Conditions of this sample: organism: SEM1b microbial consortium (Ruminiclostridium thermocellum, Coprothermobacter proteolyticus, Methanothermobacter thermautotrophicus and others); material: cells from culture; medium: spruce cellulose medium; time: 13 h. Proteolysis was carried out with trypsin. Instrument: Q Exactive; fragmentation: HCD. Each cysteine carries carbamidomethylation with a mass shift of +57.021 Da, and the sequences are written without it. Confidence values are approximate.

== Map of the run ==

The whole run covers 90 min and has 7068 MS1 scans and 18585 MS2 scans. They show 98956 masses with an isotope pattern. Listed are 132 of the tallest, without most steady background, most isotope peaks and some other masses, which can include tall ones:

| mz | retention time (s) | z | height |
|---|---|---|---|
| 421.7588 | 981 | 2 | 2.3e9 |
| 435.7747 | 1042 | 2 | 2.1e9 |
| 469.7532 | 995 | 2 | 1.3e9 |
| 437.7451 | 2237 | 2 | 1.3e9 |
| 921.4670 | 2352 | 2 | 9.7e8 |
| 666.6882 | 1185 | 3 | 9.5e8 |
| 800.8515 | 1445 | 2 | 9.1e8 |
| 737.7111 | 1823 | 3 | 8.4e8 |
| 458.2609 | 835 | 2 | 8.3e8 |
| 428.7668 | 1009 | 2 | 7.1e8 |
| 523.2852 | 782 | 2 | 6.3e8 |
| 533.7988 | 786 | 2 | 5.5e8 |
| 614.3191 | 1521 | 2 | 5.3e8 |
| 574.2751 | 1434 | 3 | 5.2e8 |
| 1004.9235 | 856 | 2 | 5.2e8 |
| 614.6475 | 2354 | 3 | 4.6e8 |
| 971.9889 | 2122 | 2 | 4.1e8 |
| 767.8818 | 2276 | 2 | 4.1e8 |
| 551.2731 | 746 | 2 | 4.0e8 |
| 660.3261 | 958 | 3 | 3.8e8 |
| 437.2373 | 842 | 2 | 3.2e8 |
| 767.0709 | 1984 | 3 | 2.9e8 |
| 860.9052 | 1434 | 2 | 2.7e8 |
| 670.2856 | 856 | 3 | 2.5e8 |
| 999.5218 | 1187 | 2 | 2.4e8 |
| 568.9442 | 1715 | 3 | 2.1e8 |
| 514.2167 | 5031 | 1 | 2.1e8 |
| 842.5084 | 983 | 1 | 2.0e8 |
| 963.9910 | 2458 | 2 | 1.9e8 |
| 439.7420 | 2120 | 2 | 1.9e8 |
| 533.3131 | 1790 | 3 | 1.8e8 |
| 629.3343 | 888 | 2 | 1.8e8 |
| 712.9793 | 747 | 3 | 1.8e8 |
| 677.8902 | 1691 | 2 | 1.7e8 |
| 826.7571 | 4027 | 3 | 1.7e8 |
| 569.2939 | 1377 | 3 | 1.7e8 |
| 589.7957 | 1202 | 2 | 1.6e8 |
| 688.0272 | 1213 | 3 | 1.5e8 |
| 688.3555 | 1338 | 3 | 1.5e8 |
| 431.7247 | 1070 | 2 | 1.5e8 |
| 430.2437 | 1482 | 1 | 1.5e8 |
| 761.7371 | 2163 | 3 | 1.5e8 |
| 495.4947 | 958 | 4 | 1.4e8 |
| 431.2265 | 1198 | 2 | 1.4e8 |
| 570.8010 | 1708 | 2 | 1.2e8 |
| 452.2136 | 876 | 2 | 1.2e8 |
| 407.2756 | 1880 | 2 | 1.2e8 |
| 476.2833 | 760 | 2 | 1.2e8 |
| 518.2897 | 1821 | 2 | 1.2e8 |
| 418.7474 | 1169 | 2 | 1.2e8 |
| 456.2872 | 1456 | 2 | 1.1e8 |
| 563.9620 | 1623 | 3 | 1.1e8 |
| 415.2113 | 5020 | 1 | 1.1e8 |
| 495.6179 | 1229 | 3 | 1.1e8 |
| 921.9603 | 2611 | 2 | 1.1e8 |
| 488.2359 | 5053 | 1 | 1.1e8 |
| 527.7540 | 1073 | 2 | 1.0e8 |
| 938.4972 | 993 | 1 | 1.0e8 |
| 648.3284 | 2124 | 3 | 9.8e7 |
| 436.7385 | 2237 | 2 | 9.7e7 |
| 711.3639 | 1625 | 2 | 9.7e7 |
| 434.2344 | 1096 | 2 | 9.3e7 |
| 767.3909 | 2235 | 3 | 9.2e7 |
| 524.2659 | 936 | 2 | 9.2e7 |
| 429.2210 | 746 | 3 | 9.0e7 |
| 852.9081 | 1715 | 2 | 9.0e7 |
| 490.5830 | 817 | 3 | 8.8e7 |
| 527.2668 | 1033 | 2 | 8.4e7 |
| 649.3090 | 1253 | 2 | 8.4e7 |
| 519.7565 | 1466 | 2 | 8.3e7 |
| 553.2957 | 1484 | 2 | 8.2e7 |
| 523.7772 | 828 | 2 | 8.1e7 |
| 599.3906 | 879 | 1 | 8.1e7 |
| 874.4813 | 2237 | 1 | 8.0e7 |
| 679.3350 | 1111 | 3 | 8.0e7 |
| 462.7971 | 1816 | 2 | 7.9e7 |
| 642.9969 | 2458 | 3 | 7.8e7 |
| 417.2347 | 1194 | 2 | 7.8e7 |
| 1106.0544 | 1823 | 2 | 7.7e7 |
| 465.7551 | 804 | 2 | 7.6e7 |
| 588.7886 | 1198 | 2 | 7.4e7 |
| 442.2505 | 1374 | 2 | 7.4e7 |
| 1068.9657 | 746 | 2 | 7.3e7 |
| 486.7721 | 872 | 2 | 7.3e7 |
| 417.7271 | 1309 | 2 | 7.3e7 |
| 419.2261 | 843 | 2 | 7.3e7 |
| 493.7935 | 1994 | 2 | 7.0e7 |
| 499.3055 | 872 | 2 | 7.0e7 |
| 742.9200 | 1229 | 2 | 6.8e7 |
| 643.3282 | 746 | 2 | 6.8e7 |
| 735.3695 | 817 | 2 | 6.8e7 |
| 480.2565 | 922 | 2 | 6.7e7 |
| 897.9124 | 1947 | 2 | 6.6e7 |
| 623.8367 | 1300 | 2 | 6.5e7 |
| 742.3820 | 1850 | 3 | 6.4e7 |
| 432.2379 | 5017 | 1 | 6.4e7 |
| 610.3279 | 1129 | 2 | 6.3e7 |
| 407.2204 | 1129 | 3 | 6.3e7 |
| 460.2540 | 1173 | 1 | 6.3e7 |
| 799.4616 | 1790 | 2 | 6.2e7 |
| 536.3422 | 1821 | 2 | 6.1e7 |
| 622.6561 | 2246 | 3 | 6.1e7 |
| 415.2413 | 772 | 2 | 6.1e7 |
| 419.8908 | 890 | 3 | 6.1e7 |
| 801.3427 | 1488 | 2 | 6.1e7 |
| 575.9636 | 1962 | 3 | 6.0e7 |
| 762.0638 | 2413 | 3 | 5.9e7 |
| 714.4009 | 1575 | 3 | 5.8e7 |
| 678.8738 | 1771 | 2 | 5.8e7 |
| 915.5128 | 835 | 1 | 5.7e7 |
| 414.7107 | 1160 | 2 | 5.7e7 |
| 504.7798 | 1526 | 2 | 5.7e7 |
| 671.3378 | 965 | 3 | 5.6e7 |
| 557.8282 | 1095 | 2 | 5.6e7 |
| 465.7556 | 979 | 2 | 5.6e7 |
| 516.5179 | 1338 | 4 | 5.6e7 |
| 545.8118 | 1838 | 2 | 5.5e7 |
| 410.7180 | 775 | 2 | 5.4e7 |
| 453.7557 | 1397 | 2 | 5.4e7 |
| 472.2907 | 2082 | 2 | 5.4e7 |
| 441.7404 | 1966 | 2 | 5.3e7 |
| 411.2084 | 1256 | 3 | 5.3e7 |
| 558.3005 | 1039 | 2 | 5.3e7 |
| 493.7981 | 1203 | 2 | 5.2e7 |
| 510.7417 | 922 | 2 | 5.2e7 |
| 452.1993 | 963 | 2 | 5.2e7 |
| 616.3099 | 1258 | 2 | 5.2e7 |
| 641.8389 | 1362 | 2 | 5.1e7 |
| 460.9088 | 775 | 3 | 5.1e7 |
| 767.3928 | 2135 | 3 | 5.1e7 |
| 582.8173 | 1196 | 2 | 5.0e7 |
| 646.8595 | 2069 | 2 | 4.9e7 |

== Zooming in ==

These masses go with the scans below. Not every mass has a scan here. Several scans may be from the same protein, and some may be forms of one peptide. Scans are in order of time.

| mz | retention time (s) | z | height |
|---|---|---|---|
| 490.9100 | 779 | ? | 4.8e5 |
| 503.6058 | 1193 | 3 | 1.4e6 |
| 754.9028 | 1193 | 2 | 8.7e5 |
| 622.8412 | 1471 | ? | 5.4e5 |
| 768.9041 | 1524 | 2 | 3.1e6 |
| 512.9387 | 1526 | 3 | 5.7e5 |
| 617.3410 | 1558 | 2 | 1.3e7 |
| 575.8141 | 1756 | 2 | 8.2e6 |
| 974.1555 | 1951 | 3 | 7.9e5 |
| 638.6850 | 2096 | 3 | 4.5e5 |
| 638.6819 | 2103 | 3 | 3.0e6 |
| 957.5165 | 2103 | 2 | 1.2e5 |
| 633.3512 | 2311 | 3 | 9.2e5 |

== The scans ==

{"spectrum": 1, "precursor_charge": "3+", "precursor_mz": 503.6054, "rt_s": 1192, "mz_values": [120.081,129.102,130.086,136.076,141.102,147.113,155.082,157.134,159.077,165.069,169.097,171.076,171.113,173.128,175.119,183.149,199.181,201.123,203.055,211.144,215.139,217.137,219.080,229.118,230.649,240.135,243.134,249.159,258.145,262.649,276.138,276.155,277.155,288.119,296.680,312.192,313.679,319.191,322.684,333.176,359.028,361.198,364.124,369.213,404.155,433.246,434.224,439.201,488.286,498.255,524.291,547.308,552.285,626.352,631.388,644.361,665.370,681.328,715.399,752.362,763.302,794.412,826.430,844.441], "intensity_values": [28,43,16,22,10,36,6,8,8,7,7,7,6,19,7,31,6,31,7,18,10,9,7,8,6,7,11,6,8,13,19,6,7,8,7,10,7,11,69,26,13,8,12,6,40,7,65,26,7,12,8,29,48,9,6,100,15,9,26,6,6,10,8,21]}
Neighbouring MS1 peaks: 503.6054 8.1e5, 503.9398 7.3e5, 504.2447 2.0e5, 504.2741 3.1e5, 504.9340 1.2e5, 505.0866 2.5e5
Marked peaks: 147.113 [y1+ +K] | 276.155 [y2+ +E] | 333.176 [y3+ +G] | 434.224 [y4+ +T] | 547.308 [y5+ +L] | 644.361 [y6+ +P] | 322.684 [y6++] | 715.399 [y7+ +A] | 844.441 [y8+ +E] | 276.138 [b2+ +M[Oxidation]K] | 439.201 [b3+ +Y] | 552.285 [b4+ +I] | 665.370 [b5+ +I] | 794.412 [b6+ +E] | 129.102 [y1-H2O+] | 130.086 [y1-NH3+] | 258.145 [y2-H2O+] | 626.352 [y6-H2O+] | 313.679 [y6-H2O++] | 826.430 [y8-H2O+] | 488.286 [b4-CH4SO+] | 524.291 [a4+] | 141.102 [int(AP-CO)] | 159.077 [int(TG)] | 169.097 [int(AP)] | 183.149 [int(PL-CO)] | 211.144 [int(PL)] | 215.139 [int(LT)] | 243.134 [int(IE)] | 249.159 [int(YI-CO)] | 277.155 [int(YI)] | 288.119 [int(TGE)] | 312.192 [int(PLT)] | 369.213 [int(PLTG)] | 498.255 [int(PLTGE)] | 136.076 [imm. Y]
Peptide: M[Oxidation]KYIIEAPLTGEK - very strong
Protein: Hydro-lyase, Fe-S type, tartrate/fumarate subfamily, beta subunit (Cthe_3091, A3DK07, Acetivibrio thermocellus)

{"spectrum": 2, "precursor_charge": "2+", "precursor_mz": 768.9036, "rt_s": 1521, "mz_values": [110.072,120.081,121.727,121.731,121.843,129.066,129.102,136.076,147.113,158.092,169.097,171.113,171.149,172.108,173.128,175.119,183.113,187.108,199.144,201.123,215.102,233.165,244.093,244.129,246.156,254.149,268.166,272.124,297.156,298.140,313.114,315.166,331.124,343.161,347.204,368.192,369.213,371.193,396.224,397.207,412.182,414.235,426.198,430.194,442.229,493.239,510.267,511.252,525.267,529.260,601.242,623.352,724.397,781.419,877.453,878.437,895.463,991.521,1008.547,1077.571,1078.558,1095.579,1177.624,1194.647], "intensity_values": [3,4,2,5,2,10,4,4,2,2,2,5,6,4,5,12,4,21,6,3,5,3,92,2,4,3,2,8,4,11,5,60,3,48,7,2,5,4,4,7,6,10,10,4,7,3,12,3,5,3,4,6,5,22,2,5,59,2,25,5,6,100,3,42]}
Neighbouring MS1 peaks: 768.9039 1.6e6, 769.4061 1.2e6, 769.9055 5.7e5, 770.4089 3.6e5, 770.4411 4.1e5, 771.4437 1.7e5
Marked peaks: 175.119 [y1+ +R] | 246.156 [y2+ +A] | 347.204 [y3+ +T] | 510.267 [y4+ +Y] | 623.352 [y5+ +I] | 724.397 [y6+ +T] | 781.419 [y7+ +G] | 895.463 [y8+ +N] | 1008.547 [y9+ +I] | 1095.579 [y10+ +S] | 1194.647 [y11+ +V] | 129.066 [b2+ +AG] | 244.093 [b3+ +D] | 343.161 [b4+ +V] | 442.229 [b5+ +V] | 529.260 [b6+ +S] | 158.092 [y1-NH3+] | 493.239 [y4-NH3+] | 877.453 [y8-H2O+] | 878.437 [y8-NH3+] | 991.521 [y9-NH3+] | 1077.571 [y10-H2O+] | 1078.558 [y10-NH3+] | 1177.624 [y11-NH3+] | 511.252 [b6-H2O+] | 315.166 [a4+] | 414.235 [a5+] | 169.097 [int(VS-H2O)] | 171.149 [int(VV-CO)] | 173.128 [int(SI-CO)] | 183.113 [int(SI-H2O)] | 187.108 [int(VS)] | 199.144 [int(VV)] | 201.123 [int(SI)] | 215.102 [int(DV)] | 272.124 [int(GDV)] | 371.193 [int(GDVV)] | 136.076 [imm. Y]
Peptide: AGDVVSINGTIYTAR - very strong
Protein: Hydro-lyase, Fe-S type, tartrate/fumarate subfamily, beta subunit (Cthe_3091, A3DK07, Acetivibrio thermocellus)

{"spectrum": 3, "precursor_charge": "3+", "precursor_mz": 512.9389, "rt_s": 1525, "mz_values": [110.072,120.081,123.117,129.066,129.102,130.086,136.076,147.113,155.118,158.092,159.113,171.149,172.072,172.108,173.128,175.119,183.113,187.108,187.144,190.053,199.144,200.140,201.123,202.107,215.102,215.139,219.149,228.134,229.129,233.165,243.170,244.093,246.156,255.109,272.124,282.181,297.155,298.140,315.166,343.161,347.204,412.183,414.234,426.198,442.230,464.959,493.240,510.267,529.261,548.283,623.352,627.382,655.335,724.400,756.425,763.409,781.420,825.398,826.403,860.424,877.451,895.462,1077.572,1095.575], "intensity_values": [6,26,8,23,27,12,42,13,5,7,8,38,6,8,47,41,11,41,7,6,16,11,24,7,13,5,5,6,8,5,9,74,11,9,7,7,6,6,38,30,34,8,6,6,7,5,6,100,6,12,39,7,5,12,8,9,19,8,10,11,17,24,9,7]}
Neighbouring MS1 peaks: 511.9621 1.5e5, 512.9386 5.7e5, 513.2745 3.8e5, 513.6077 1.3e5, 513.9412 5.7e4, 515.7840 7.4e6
The same neutral mass as scan 2, in a different charge state and at about the same time. Recurring here: scan 2's y2+, y3+, y4+, y5+, y6+, y7+, y8+ and y10+.
Marked peaks: 175.119 [y1+ +R] | 246.156 [y2+ +A] | 347.204 [y3+ +T] | 510.267 [y4+ +Y] | 623.352 [y5+ +I] | 724.400 [y6+ +T] | 781.420 [y7+ +G] | 895.462 [y8+ +N] | 1095.575 [y10+ +SI] | 129.066 [b2+ +AG] | 244.093 [b3+ +D] | 343.161 [b4+ +V] | 442.230 [b5+ +V] | 529.261 [b6+ +S] | 158.092 [y1-NH3+] | 229.129 [y2-NH3+] | 493.240 [y4-NH3+] | 763.409 [y7-H2O+] | 877.451 [y8-H2O+] | 1077.572 [y10-H2O+] | 315.166 [a4+] | 414.234 [a5+] | 159.113 [int(VS-CO)] | 171.149 [int(VV-CO)] | 172.072 [int(NG)] | 173.128 [int(SI-CO)] | 183.113 [int(SI-H2O)] | 187.108 [int(VS)] | 187.144 [int(TI-CO)] | 199.144 [int(VV)] | 200.140 [int(IN-CO)] | 201.123 [int(SI)] | 215.102 [int(DV)] | 215.139 [int(TI)] | 228.134 [int(IN)] | 272.124 [int(GDV)] | 136.076 [imm. Y]
Peptide: AGDVVSINGTIYTAR - very strong
Protein: Hydro-lyase, Fe-S type, tartrate/fumarate subfamily, beta subunit (Cthe_3091, A3DK07, Acetivibrio thermocellus)

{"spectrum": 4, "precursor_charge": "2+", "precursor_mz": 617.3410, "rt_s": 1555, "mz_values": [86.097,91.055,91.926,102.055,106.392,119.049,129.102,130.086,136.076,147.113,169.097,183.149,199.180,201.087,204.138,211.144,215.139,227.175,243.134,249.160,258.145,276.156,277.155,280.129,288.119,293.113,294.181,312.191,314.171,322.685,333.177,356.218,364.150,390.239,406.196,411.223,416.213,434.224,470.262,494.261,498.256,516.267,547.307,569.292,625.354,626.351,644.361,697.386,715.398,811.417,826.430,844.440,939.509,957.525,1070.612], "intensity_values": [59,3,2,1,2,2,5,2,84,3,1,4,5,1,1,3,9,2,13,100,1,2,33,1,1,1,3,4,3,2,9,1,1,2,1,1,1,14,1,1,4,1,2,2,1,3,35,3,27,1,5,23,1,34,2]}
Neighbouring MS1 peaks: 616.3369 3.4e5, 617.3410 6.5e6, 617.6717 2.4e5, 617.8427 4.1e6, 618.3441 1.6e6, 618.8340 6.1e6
Compared with scan 1, the neutral mass is about 275.13 Da lighter. The peaks in common include that scan's y2+, y3+, y4+, y5+, y6+, y6++, y7+ and y8+. Shifted by that mass: that scan's b4+ to 277.155 (b2+ here), b5+ to 390.239 (b3+ here).
Marked peaks: 147.113 [y1+ +K] | 276.156 [y2+ +E] | 333.177 [y3+ +G] | 434.224 [y4+ +T] | 547.307 [y5+ +L] | 644.361 [y6+ +P] | 322.685 [y6++] | 715.398 [y7+ +A] | 844.440 [y8+ +E] | 957.525 [y9+ +I] | 1070.612 [y10+ +I] | 277.155 [b2+ +YI] | 390.239 [b3+ +I] | 129.102 [y1-H2O+] | 130.086 [y1-NH3+] | 258.145 [y2-H2O+] | 416.213 [y4-H2O+] | 626.351 [y6-H2O+] | 314.171 [y6-NH3++] | 697.386 [y7-H2O+] | 826.430 [y8-H2O+] | 939.509 [y9-H2O+] | 470.262 [y9-H2O++] | 249.160 [a2+] | 169.097 [int(AP)] | 183.149 [int(PL-CO)] | 199.180 [int(II-CO)] | 201.087 [int(EA)] | 211.144 [int(PL)] | 215.139 [int(LT)] | 227.175 [int(II)] | 243.134 [int(IE)] | 288.119 [int(TGE)] | 294.181 [int(PLT-H2O)] | 312.191 [int(PLT)] | 356.218 [int(IIE)] | 411.223 [int(IEAP)] | 498.256 [int(PLTGE)] | 86.097 [imm. L/I] | 102.055 [imm. E] | 136.076 [imm. Y]
Peptide: YIIEAPLTGEK - very strong
Protein: Hydro-lyase, Fe-S type, tartrate/fumarate subfamily, beta subunit (Cthe_3091, A3DK07, Acetivibrio thermocellus)

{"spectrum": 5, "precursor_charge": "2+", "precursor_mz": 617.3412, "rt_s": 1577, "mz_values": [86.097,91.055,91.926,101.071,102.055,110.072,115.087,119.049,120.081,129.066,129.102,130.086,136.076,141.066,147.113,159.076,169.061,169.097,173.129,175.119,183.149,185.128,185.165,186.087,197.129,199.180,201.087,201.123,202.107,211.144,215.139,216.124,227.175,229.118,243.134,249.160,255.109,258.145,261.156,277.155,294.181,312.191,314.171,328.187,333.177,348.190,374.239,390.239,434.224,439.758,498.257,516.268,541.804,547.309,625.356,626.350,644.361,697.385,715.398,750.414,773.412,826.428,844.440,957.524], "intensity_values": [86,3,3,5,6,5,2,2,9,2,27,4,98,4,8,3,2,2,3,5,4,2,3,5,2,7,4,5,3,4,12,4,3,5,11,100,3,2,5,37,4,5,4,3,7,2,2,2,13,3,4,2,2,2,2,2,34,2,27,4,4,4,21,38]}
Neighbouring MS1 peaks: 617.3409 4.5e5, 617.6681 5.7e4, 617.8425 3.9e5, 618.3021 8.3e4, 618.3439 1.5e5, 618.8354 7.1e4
Same precursor as scan 4 and at about the same time. The peaks in common include that scan's y1+, y3+, y4+, y5+, y6+, y7+, y8+ and y9+.
Marked peaks: 147.113 [y1+ +K] | 333.177 [y3+ +GE] | 434.224 [y4+ +T] | 547.309 [y5+ +L] | 644.361 [y6+ +P] | 715.398 [y7+ +A] | 844.440 [y8+ +E] | 957.524 [y9+ +I] | 277.155 [b2+ +YI] | 390.239 [b3+ +I] | 129.102 [y1-H2O+] | 130.086 [y1-NH3+] | 258.145 [y2-H2O+] | 626.350 [y6-H2O+] | 314.171 [y6-NH3++] | 697.385 [y7-H2O+] | 826.428 [y8-H2O+] | 249.160 [a2+] | 141.066 [int(TG-H2O)] | 159.076 [int(TG)] | 169.097 [int(AP)] | 183.149 [int(PL-CO)] | 197.129 [int(LT-H2O)] | 199.180 [int(II-CO)] | 201.087 [int(EA)] | 211.144 [int(PL)] | 215.139 [int(LT)] | 227.175 [int(II)] | 243.134 [int(IE)] | 294.181 [int(PLT-H2O)] | 312.191 [int(PLT)] | 498.257 [int(PLTGE)] | 86.097 [imm. L/I] | 102.055 [imm. E] | 136.076 [imm. Y]
Peptide: YIIEAPLTGEK - very strong
Protein: Hydro-lyase, Fe-S type, tartrate/fumarate subfamily, beta subunit (Cthe_3091, A3DK07, Acetivibrio thermocellus)

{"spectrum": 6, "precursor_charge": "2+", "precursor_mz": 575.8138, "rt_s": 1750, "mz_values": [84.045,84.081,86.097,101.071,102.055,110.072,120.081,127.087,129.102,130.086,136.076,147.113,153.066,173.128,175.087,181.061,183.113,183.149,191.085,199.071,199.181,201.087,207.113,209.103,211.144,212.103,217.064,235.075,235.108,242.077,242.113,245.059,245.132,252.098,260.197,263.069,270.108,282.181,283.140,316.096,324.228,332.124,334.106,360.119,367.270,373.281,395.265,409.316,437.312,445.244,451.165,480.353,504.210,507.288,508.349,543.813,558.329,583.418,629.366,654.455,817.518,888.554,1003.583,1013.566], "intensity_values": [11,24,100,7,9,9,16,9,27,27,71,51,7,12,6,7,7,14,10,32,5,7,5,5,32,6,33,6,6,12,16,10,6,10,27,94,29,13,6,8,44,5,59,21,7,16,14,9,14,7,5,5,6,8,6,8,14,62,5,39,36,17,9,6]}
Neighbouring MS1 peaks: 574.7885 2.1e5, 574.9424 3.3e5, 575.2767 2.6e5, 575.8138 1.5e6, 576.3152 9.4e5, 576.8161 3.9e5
Marked peaks: 147.113 [y1+ +K] | 260.197 [y2+ +I] | 373.281 [y3+ +L] | 583.418 [y5+ +PL] | 654.455 [y6+ +A] | 817.518 [y7+ +Y] | 888.554 [y8+ +A] | 1003.583 [y9+ +D] | 263.069 [b2+ +M[Oxidation]D] | 334.106 [b3+ +A] | 129.102 [y1-H2O+] | 130.086 [y1-NH3+] | 199.071 [b2-CH4SO+] | 245.059 [b2-H2O+] | 270.108 [b3-CH4SO+] | 316.096 [b3-H2O+] | 504.210 [b5-CH4SO+] | 235.075 [a2+] | 543.813 [precursor-CH4SO++] | 183.149 [int(PL-CO)] | 207.113 [int(AY-CO)] | 211.144 [int(PL)] | 235.108 [int(AY)] | 282.181 [int(APL)] | 324.228 [int(PLL)] | 395.265 [int(APLL)] | 437.312 [int(PLLI)] | 445.244 [int(YAPL)] | 84.081 [imm. K-NH3] | 86.097 [imm. L/I] | 136.076 [imm. Y]
Peptide: M[Oxidation]DAYAPLLIK - very strong
Protein: Hydro-lyase, Fe-S type, tartrate/fumarate subfamily, beta subunit (Cthe_3091, A3DK07, Acetivibrio thermocellus)

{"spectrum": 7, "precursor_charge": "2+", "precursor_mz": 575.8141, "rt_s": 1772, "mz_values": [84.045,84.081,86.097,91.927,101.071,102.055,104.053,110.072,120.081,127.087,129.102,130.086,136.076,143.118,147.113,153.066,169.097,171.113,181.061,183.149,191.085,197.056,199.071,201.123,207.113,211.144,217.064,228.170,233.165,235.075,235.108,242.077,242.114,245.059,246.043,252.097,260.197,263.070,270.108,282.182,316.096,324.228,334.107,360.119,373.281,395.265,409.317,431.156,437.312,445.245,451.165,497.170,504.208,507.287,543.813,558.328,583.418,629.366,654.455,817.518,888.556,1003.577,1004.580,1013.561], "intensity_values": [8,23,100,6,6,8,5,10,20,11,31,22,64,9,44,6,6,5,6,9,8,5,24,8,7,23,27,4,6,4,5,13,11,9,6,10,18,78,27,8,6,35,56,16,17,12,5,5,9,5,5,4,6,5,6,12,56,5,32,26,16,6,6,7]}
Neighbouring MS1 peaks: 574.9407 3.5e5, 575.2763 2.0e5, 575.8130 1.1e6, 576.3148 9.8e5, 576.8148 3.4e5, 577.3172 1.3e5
Same precursor as scan 6 and at about the same time. Recurring here: that scan's y1+, y2+, y3+, y5+, y6+, y7+, y8+ and y9+.
Marked peaks: 147.113 [y1+ +K] | 260.197 [y2+ +I] | 373.281 [y3+ +L] | 583.418 [y5+ +PL] | 654.455 [y6+ +A] | 817.518 [y7+ +Y] | 888.556 [y8+ +A] | 1003.577 [y9+ +D] | 263.070 [b2+ +M[Oxidation]D] | 334.107 [b3+ +A] | 497.170 [b4+ +Y] | 129.102 [y1-H2O+] | 130.086 [y1-NH3+] | 199.071 [b2-CH4SO+] | 245.059 [b2-H2O+] | 270.108 [b3-CH4SO+] | 316.096 [b3-H2O+] | 504.208 [b5-CH4SO+] | 235.075 [a2+] | 543.813 [precursor-CH4SO++] | 169.097 [int(AP)] | 183.149 [int(PL-CO)] | 207.113 [int(AY-CO)] | 211.144 [int(PL)] | 235.108 [int(AY)] | 282.182 [int(APL)] | 324.228 [int(PLL)] | 395.265 [int(APLL)] | 437.312 [int(PLLI)] | 445.245 [int(YAPL)] | 84.081 [imm. K-NH3] | 86.097 [imm. L/I] | 104.053 [imm. M] | 136.076 [imm. Y] | 1004.580 [y9+ isotope]
Peptide: M[Oxidation]DAYAPLLIK - very strong
Protein: Hydro-lyase, Fe-S type, tartrate/fumarate subfamily, beta subunit (Cthe_3091, A3DK07, Acetivibrio thermocellus)

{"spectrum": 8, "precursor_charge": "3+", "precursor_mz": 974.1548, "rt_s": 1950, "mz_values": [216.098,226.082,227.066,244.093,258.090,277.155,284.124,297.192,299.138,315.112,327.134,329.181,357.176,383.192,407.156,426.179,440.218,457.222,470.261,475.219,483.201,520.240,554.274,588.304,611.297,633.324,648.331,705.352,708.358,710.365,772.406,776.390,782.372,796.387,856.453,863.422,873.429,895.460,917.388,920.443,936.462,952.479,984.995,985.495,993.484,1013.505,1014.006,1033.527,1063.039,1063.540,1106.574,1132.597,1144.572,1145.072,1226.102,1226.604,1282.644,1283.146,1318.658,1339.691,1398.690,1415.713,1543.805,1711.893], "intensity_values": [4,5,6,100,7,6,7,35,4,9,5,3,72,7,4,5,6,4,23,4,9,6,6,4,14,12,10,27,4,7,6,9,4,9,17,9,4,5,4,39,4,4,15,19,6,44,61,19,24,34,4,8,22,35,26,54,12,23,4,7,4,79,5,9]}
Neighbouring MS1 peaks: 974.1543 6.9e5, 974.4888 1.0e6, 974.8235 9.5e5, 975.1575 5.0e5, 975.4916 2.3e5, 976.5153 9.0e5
Marked peaks: 648.331 [y6+] | 705.352 [y7+ +G] | 776.390 [y8+ +A] | 863.422 [y9+ +S] | 920.443 [y10+ +G] | 1033.527 [y11+ +I] | 1132.597 [y12+ +V] | 1318.658 [y14+ +GE] | 1415.713 [y15+ +P] | 708.358 [y15++] | 1543.805 [y16+ +K] | 772.406 [y16++] | 1711.893 [y18+ +PA] | 856.453 [y18++] | 936.462 [y19++ +C] | 984.995 [y20++ +P] | 1013.505 [y21++ +G] | 1063.039 [y22++ +V] | 1144.572 [y23++ +Y] | 1226.102 [y24++ +Y] | 1282.644 [y25++ +I] | 244.093 [b2+ +DQ] | 357.176 [b3+ +I] | 470.261 [b4+ +I] | 633.324 [b5+ +Y] | 796.387 [b6+ +Y] | 895.460 [b7+ +V] | 952.479 [b8+ +G] | 1398.690 [y15-NH3+] | 226.082 [b2-H2O+] | 227.066 [b2-NH3+] | 216.098 [a2+] | 329.181 [a3+] | 258.090 [int(PC)] | 277.155 [int(IY)] | 284.124 [int(PGE)] | 297.192 [int(PAK)] | 299.138 [int(YY-CO)] | 315.112 [int(GPC)] | 327.134 [int(YY)] | 383.192 [int(PGEV)] | 426.179 [int(PCPA)] | 440.218 [int(IYY)] | 457.222 [int(CPAK)] | 554.274 [int(PCPAK)] | 985.495 [y20++ isotope] | 1014.006 [y21++ isotope] | 1063.540 [y22++ isotope] | 1145.072 [y23++ isotope] | 1226.604 [y24++ isotope] | 1283.146 [y25++ isotope]
Peptide: DQIIYYVGPCPAKPGEVIGSAGPTTSSR - very strong
Protein: Hydro-lyase, Fe-S type, tartrate/fumarate subfamily, beta subunit (Cthe_3091, A3DK07, Acetivibrio thermocellus)

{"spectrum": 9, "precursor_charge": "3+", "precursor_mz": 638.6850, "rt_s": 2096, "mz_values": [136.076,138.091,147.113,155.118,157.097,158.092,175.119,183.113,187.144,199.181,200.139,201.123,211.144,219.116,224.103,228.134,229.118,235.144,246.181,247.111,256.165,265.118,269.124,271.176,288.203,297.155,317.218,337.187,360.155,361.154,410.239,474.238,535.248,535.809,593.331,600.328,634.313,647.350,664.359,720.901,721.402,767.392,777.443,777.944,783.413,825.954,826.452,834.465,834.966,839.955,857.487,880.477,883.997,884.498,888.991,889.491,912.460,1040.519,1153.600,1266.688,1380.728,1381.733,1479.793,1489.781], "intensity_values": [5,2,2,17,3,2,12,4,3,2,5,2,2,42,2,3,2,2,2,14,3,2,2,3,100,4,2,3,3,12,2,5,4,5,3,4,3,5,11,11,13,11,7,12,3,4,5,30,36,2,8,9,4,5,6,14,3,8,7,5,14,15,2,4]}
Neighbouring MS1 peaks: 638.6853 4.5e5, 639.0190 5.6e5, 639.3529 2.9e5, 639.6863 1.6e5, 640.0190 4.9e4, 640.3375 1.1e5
Marked peaks: 175.119 [y1+ +R] | 288.203 [y2+ +I] | 647.350 [y5+ +PFD] | 857.487 [y7+ +PL] | 535.809 [y9++ +GR] | 600.328 [y10++ +E] | 664.359 [y11++ +Q] | 720.901 [y12++ +I] | 777.443 [y13++ +L] | 834.465 [y14++ +N] | 883.997 [y15++ +V] | 247.111 [b2+ +M[Oxidation]V] | 361.154 [b3+ +N] | 474.238 [b4+ +L] | 158.092 [y1-NH3+] | 271.176 [y2-NH3+] | 825.954 [y14-NH3++] | 183.113 [b2-CH4SO+] | 297.155 [b3-CH4SO+] | 410.239 [b4-CH4SO+] | 1040.519 [b9-NH3+] | 219.116 [a2+] | 200.139 [int(NL-CO)] | 201.123 [int(DI-CO)] | 211.144 [int(PL)] | 228.134 [int(NL)] | 229.118 [int(DI)] | 360.155 [int(PFD)] | 721.402 [y12++ isotope] | 777.944 [y13++ isotope] | 826.452 [y14-NH3++ isotope] | 834.966 [y14++ isotope] | 884.498 [y15++ isotope]
Peptide: M[Oxidation]VNLIQEGRPLPFDIR - strong
Protein: Hydro-lyase, Fe-S type, tartrate/fumarate subfamily, beta subunit (Cthe_3091, A3DK07, Acetivibrio thermocellus)

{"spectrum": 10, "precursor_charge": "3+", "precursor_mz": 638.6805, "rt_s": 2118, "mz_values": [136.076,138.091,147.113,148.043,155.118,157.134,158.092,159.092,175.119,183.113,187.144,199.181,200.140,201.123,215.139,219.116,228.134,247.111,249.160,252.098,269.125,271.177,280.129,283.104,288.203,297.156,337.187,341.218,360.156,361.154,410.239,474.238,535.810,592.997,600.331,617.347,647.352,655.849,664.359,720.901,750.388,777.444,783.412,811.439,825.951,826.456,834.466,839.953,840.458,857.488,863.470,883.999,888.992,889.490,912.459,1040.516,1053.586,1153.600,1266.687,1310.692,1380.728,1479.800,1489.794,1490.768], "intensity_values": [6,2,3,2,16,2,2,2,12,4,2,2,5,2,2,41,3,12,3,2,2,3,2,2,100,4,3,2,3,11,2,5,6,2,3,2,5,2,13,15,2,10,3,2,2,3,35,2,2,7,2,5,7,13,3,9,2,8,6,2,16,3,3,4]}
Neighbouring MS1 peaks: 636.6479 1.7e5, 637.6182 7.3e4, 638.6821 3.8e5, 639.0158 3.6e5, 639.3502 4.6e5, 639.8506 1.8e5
The same precursor as scan 9 and at about the same time. Shared peaks include that scan's y7+, y9++, y10++, y11++, y12++, y13++, y14++ and y15++.
Marked peaks: 175.119 [y1+ +R] | 288.203 [y2+ +I] | 647.352 [y5+ +PFD] | 857.488 [y7+ +PL] | 535.810 [y9++ +GR] | 600.331 [y10++ +E] | 664.359 [y11++ +Q] | 720.901 [y12++ +I] | 777.444 [y13++ +L] | 834.466 [y14++ +N] | 883.999 [y15++ +V] | 247.111 [b2+ +M[Oxidation]V] | 361.154 [b3+ +N] | 474.238 [b4+ +L] | 158.092 [y1-NH3+] | 271.177 [y2-NH3+] | 840.458 [y7-NH3+] | 1053.586 [y9-NH3+] | 1310.692 [y11-NH3+] | 655.849 [y11-NH3++] | 825.951 [y14-NH3++] | 183.113 [b2-CH4SO+] | 297.156 [b3-CH4SO+] | 410.239 [b4-CH4SO+] | 1040.516 [b9-NH3+] | 219.116 [a2+] | 617.347 [precursor-CH4SO+++] | 200.140 [int(NL-CO)] | 228.134 [int(NL)] | 341.218 [int(NLI)] | 360.156 [int(PFD)] | 826.456 [y14-NH3++ isotope]
Peptide: M[Oxidation]VNLIQEGRPLPFDIR - very strong
Protein: Hydro-lyase, Fe-S type, tartrate/fumarate subfamily, beta subunit (Cthe_3091, A3DK07, Acetivibrio thermocellus)

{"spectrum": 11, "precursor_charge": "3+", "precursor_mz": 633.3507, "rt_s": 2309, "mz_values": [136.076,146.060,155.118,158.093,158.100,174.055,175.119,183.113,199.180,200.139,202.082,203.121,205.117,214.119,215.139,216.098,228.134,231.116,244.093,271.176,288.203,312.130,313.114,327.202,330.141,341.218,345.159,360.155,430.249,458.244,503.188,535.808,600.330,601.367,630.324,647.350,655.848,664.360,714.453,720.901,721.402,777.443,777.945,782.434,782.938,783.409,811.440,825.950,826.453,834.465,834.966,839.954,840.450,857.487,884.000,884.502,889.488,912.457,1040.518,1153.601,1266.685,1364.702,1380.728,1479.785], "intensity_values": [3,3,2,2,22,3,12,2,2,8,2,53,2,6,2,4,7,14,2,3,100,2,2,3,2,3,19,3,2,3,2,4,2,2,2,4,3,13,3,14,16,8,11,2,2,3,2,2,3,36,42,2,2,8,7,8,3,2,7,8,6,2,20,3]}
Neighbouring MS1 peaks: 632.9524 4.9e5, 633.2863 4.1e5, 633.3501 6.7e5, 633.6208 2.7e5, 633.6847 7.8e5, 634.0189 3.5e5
Compared with scan 10, the neutral mass is about 15.99 Da lighter. Recurring here: scan 10's y7+, y9++, y10++, y11++, y12++, y13++, y14++ and y15++. Moved by the same mass: that scan's b2+ to 231.116, b3+ to 345.159, b4+ to 458.244.
Marked peaks: 175.119 [y1+ +R] | 288.203 [y2+ +I] | 647.350 [y5+ +PFD] | 857.487 [y7+ +PL] | 535.808 [y9++ +GR] | 600.330 [y10++ +E] | 664.360 [y11++ +Q] | 720.901 [y12++ +I] | 777.443 [y13++ +L] | 834.465 [y14++ +N] | 884.000 [y15++ +V] | 231.116 [b2+ +MV] | 345.159 [b3+ +N] | 458.244 [b4+ +L] | 158.093 [y1-NH3+] | 271.176 [y2-NH3+] | 630.324 [y5-NH3+] | 655.848 [y11-NH3++] | 825.950 [y14-NH3++] | 203.121 [a2+] | 430.249 [a4+] | 200.139 [int(NL-CO)] | 214.119 [int(VN)] | 228.134 [int(NL)] | 327.202 [int(VNL)] | 341.218 [int(NLI)] | 360.155 [int(PFD)] | 721.402 [y12++ isotope] | 777.945 [y13++ isotope] | 826.453 [y14-NH3++ isotope] | 834.966 [y14++ isotope] | 884.502 [y15++ isotope]
Peptide: MVNLIQEGRPLPFDIR - very strong
Protein: Hydro-lyase, Fe-S type, tartrate/fumarate subfamily, beta subunit (Cthe_3091, A3DK07, Acetivibrio thermocellus)

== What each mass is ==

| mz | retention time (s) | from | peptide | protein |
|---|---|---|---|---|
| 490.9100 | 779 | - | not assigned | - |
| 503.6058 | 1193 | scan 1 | M[Oxidation]KYIIEAPLTGEK | Hydro-lyase, Fe-S type, tartrate/fumarate subfamily, beta subunit (A3DK07) |
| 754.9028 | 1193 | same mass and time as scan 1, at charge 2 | M[Oxidation]KYIIEAPLTGEK | Hydro-lyase, Fe-S type, tartrate/fumarate subfamily, beta subunit (A3DK07) |
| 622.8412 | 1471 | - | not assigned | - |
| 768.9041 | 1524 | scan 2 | AGDVVSINGTIYTAR | Hydro-lyase, Fe-S type, tartrate/fumarate subfamily, beta subunit (A3DK07) |
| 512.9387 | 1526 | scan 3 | AGDVVSINGTIYTAR | Hydro-lyase, Fe-S type, tartrate/fumarate subfamily, beta subunit (A3DK07) |
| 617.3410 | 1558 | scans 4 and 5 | YIIEAPLTGEK | Hydro-lyase, Fe-S type, tartrate/fumarate subfamily, beta subunit (A3DK07) |
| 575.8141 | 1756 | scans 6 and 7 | M[Oxidation]DAYAPLLIK | Hydro-lyase, Fe-S type, tartrate/fumarate subfamily, beta subunit (A3DK07) |
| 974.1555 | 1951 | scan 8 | DQIIYYVGPCPAKPGEVIGSAGPTTSSR | Hydro-lyase, Fe-S type, tartrate/fumarate subfamily, beta subunit (A3DK07) |
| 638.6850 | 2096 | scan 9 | M[Oxidation]VNLIQEGRPLPFDIR | Hydro-lyase, Fe-S type, tartrate/fumarate subfamily, beta subunit (A3DK07) |
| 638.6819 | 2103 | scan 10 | M[Oxidation]VNLIQEGRPLPFDIR | Hydro-lyase, Fe-S type, tartrate/fumarate subfamily, beta subunit (A3DK07) |
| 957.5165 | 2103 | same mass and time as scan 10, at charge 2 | M[Oxidation]VNLIQEGRPLPFDIR | Hydro-lyase, Fe-S type, tartrate/fumarate subfamily, beta subunit (A3DK07) |
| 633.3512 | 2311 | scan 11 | MVNLIQEGRPLPFDIR | Hydro-lyase, Fe-S type, tartrate/fumarate subfamily, beta subunit (A3DK07) |

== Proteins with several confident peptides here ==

- Scans 1, 2, 3, 4, 5, 6, 7, 8, 9, 10 and 11: 6 peptides of Hydro-lyase, Fe-S type, tartrate/fumarate subfamily, beta subunit (Cthe_3091, A3DK07, Acetivibrio thermocellus). These scans cover residues 1-13, 19-33 and 40-93 of its 185 residues.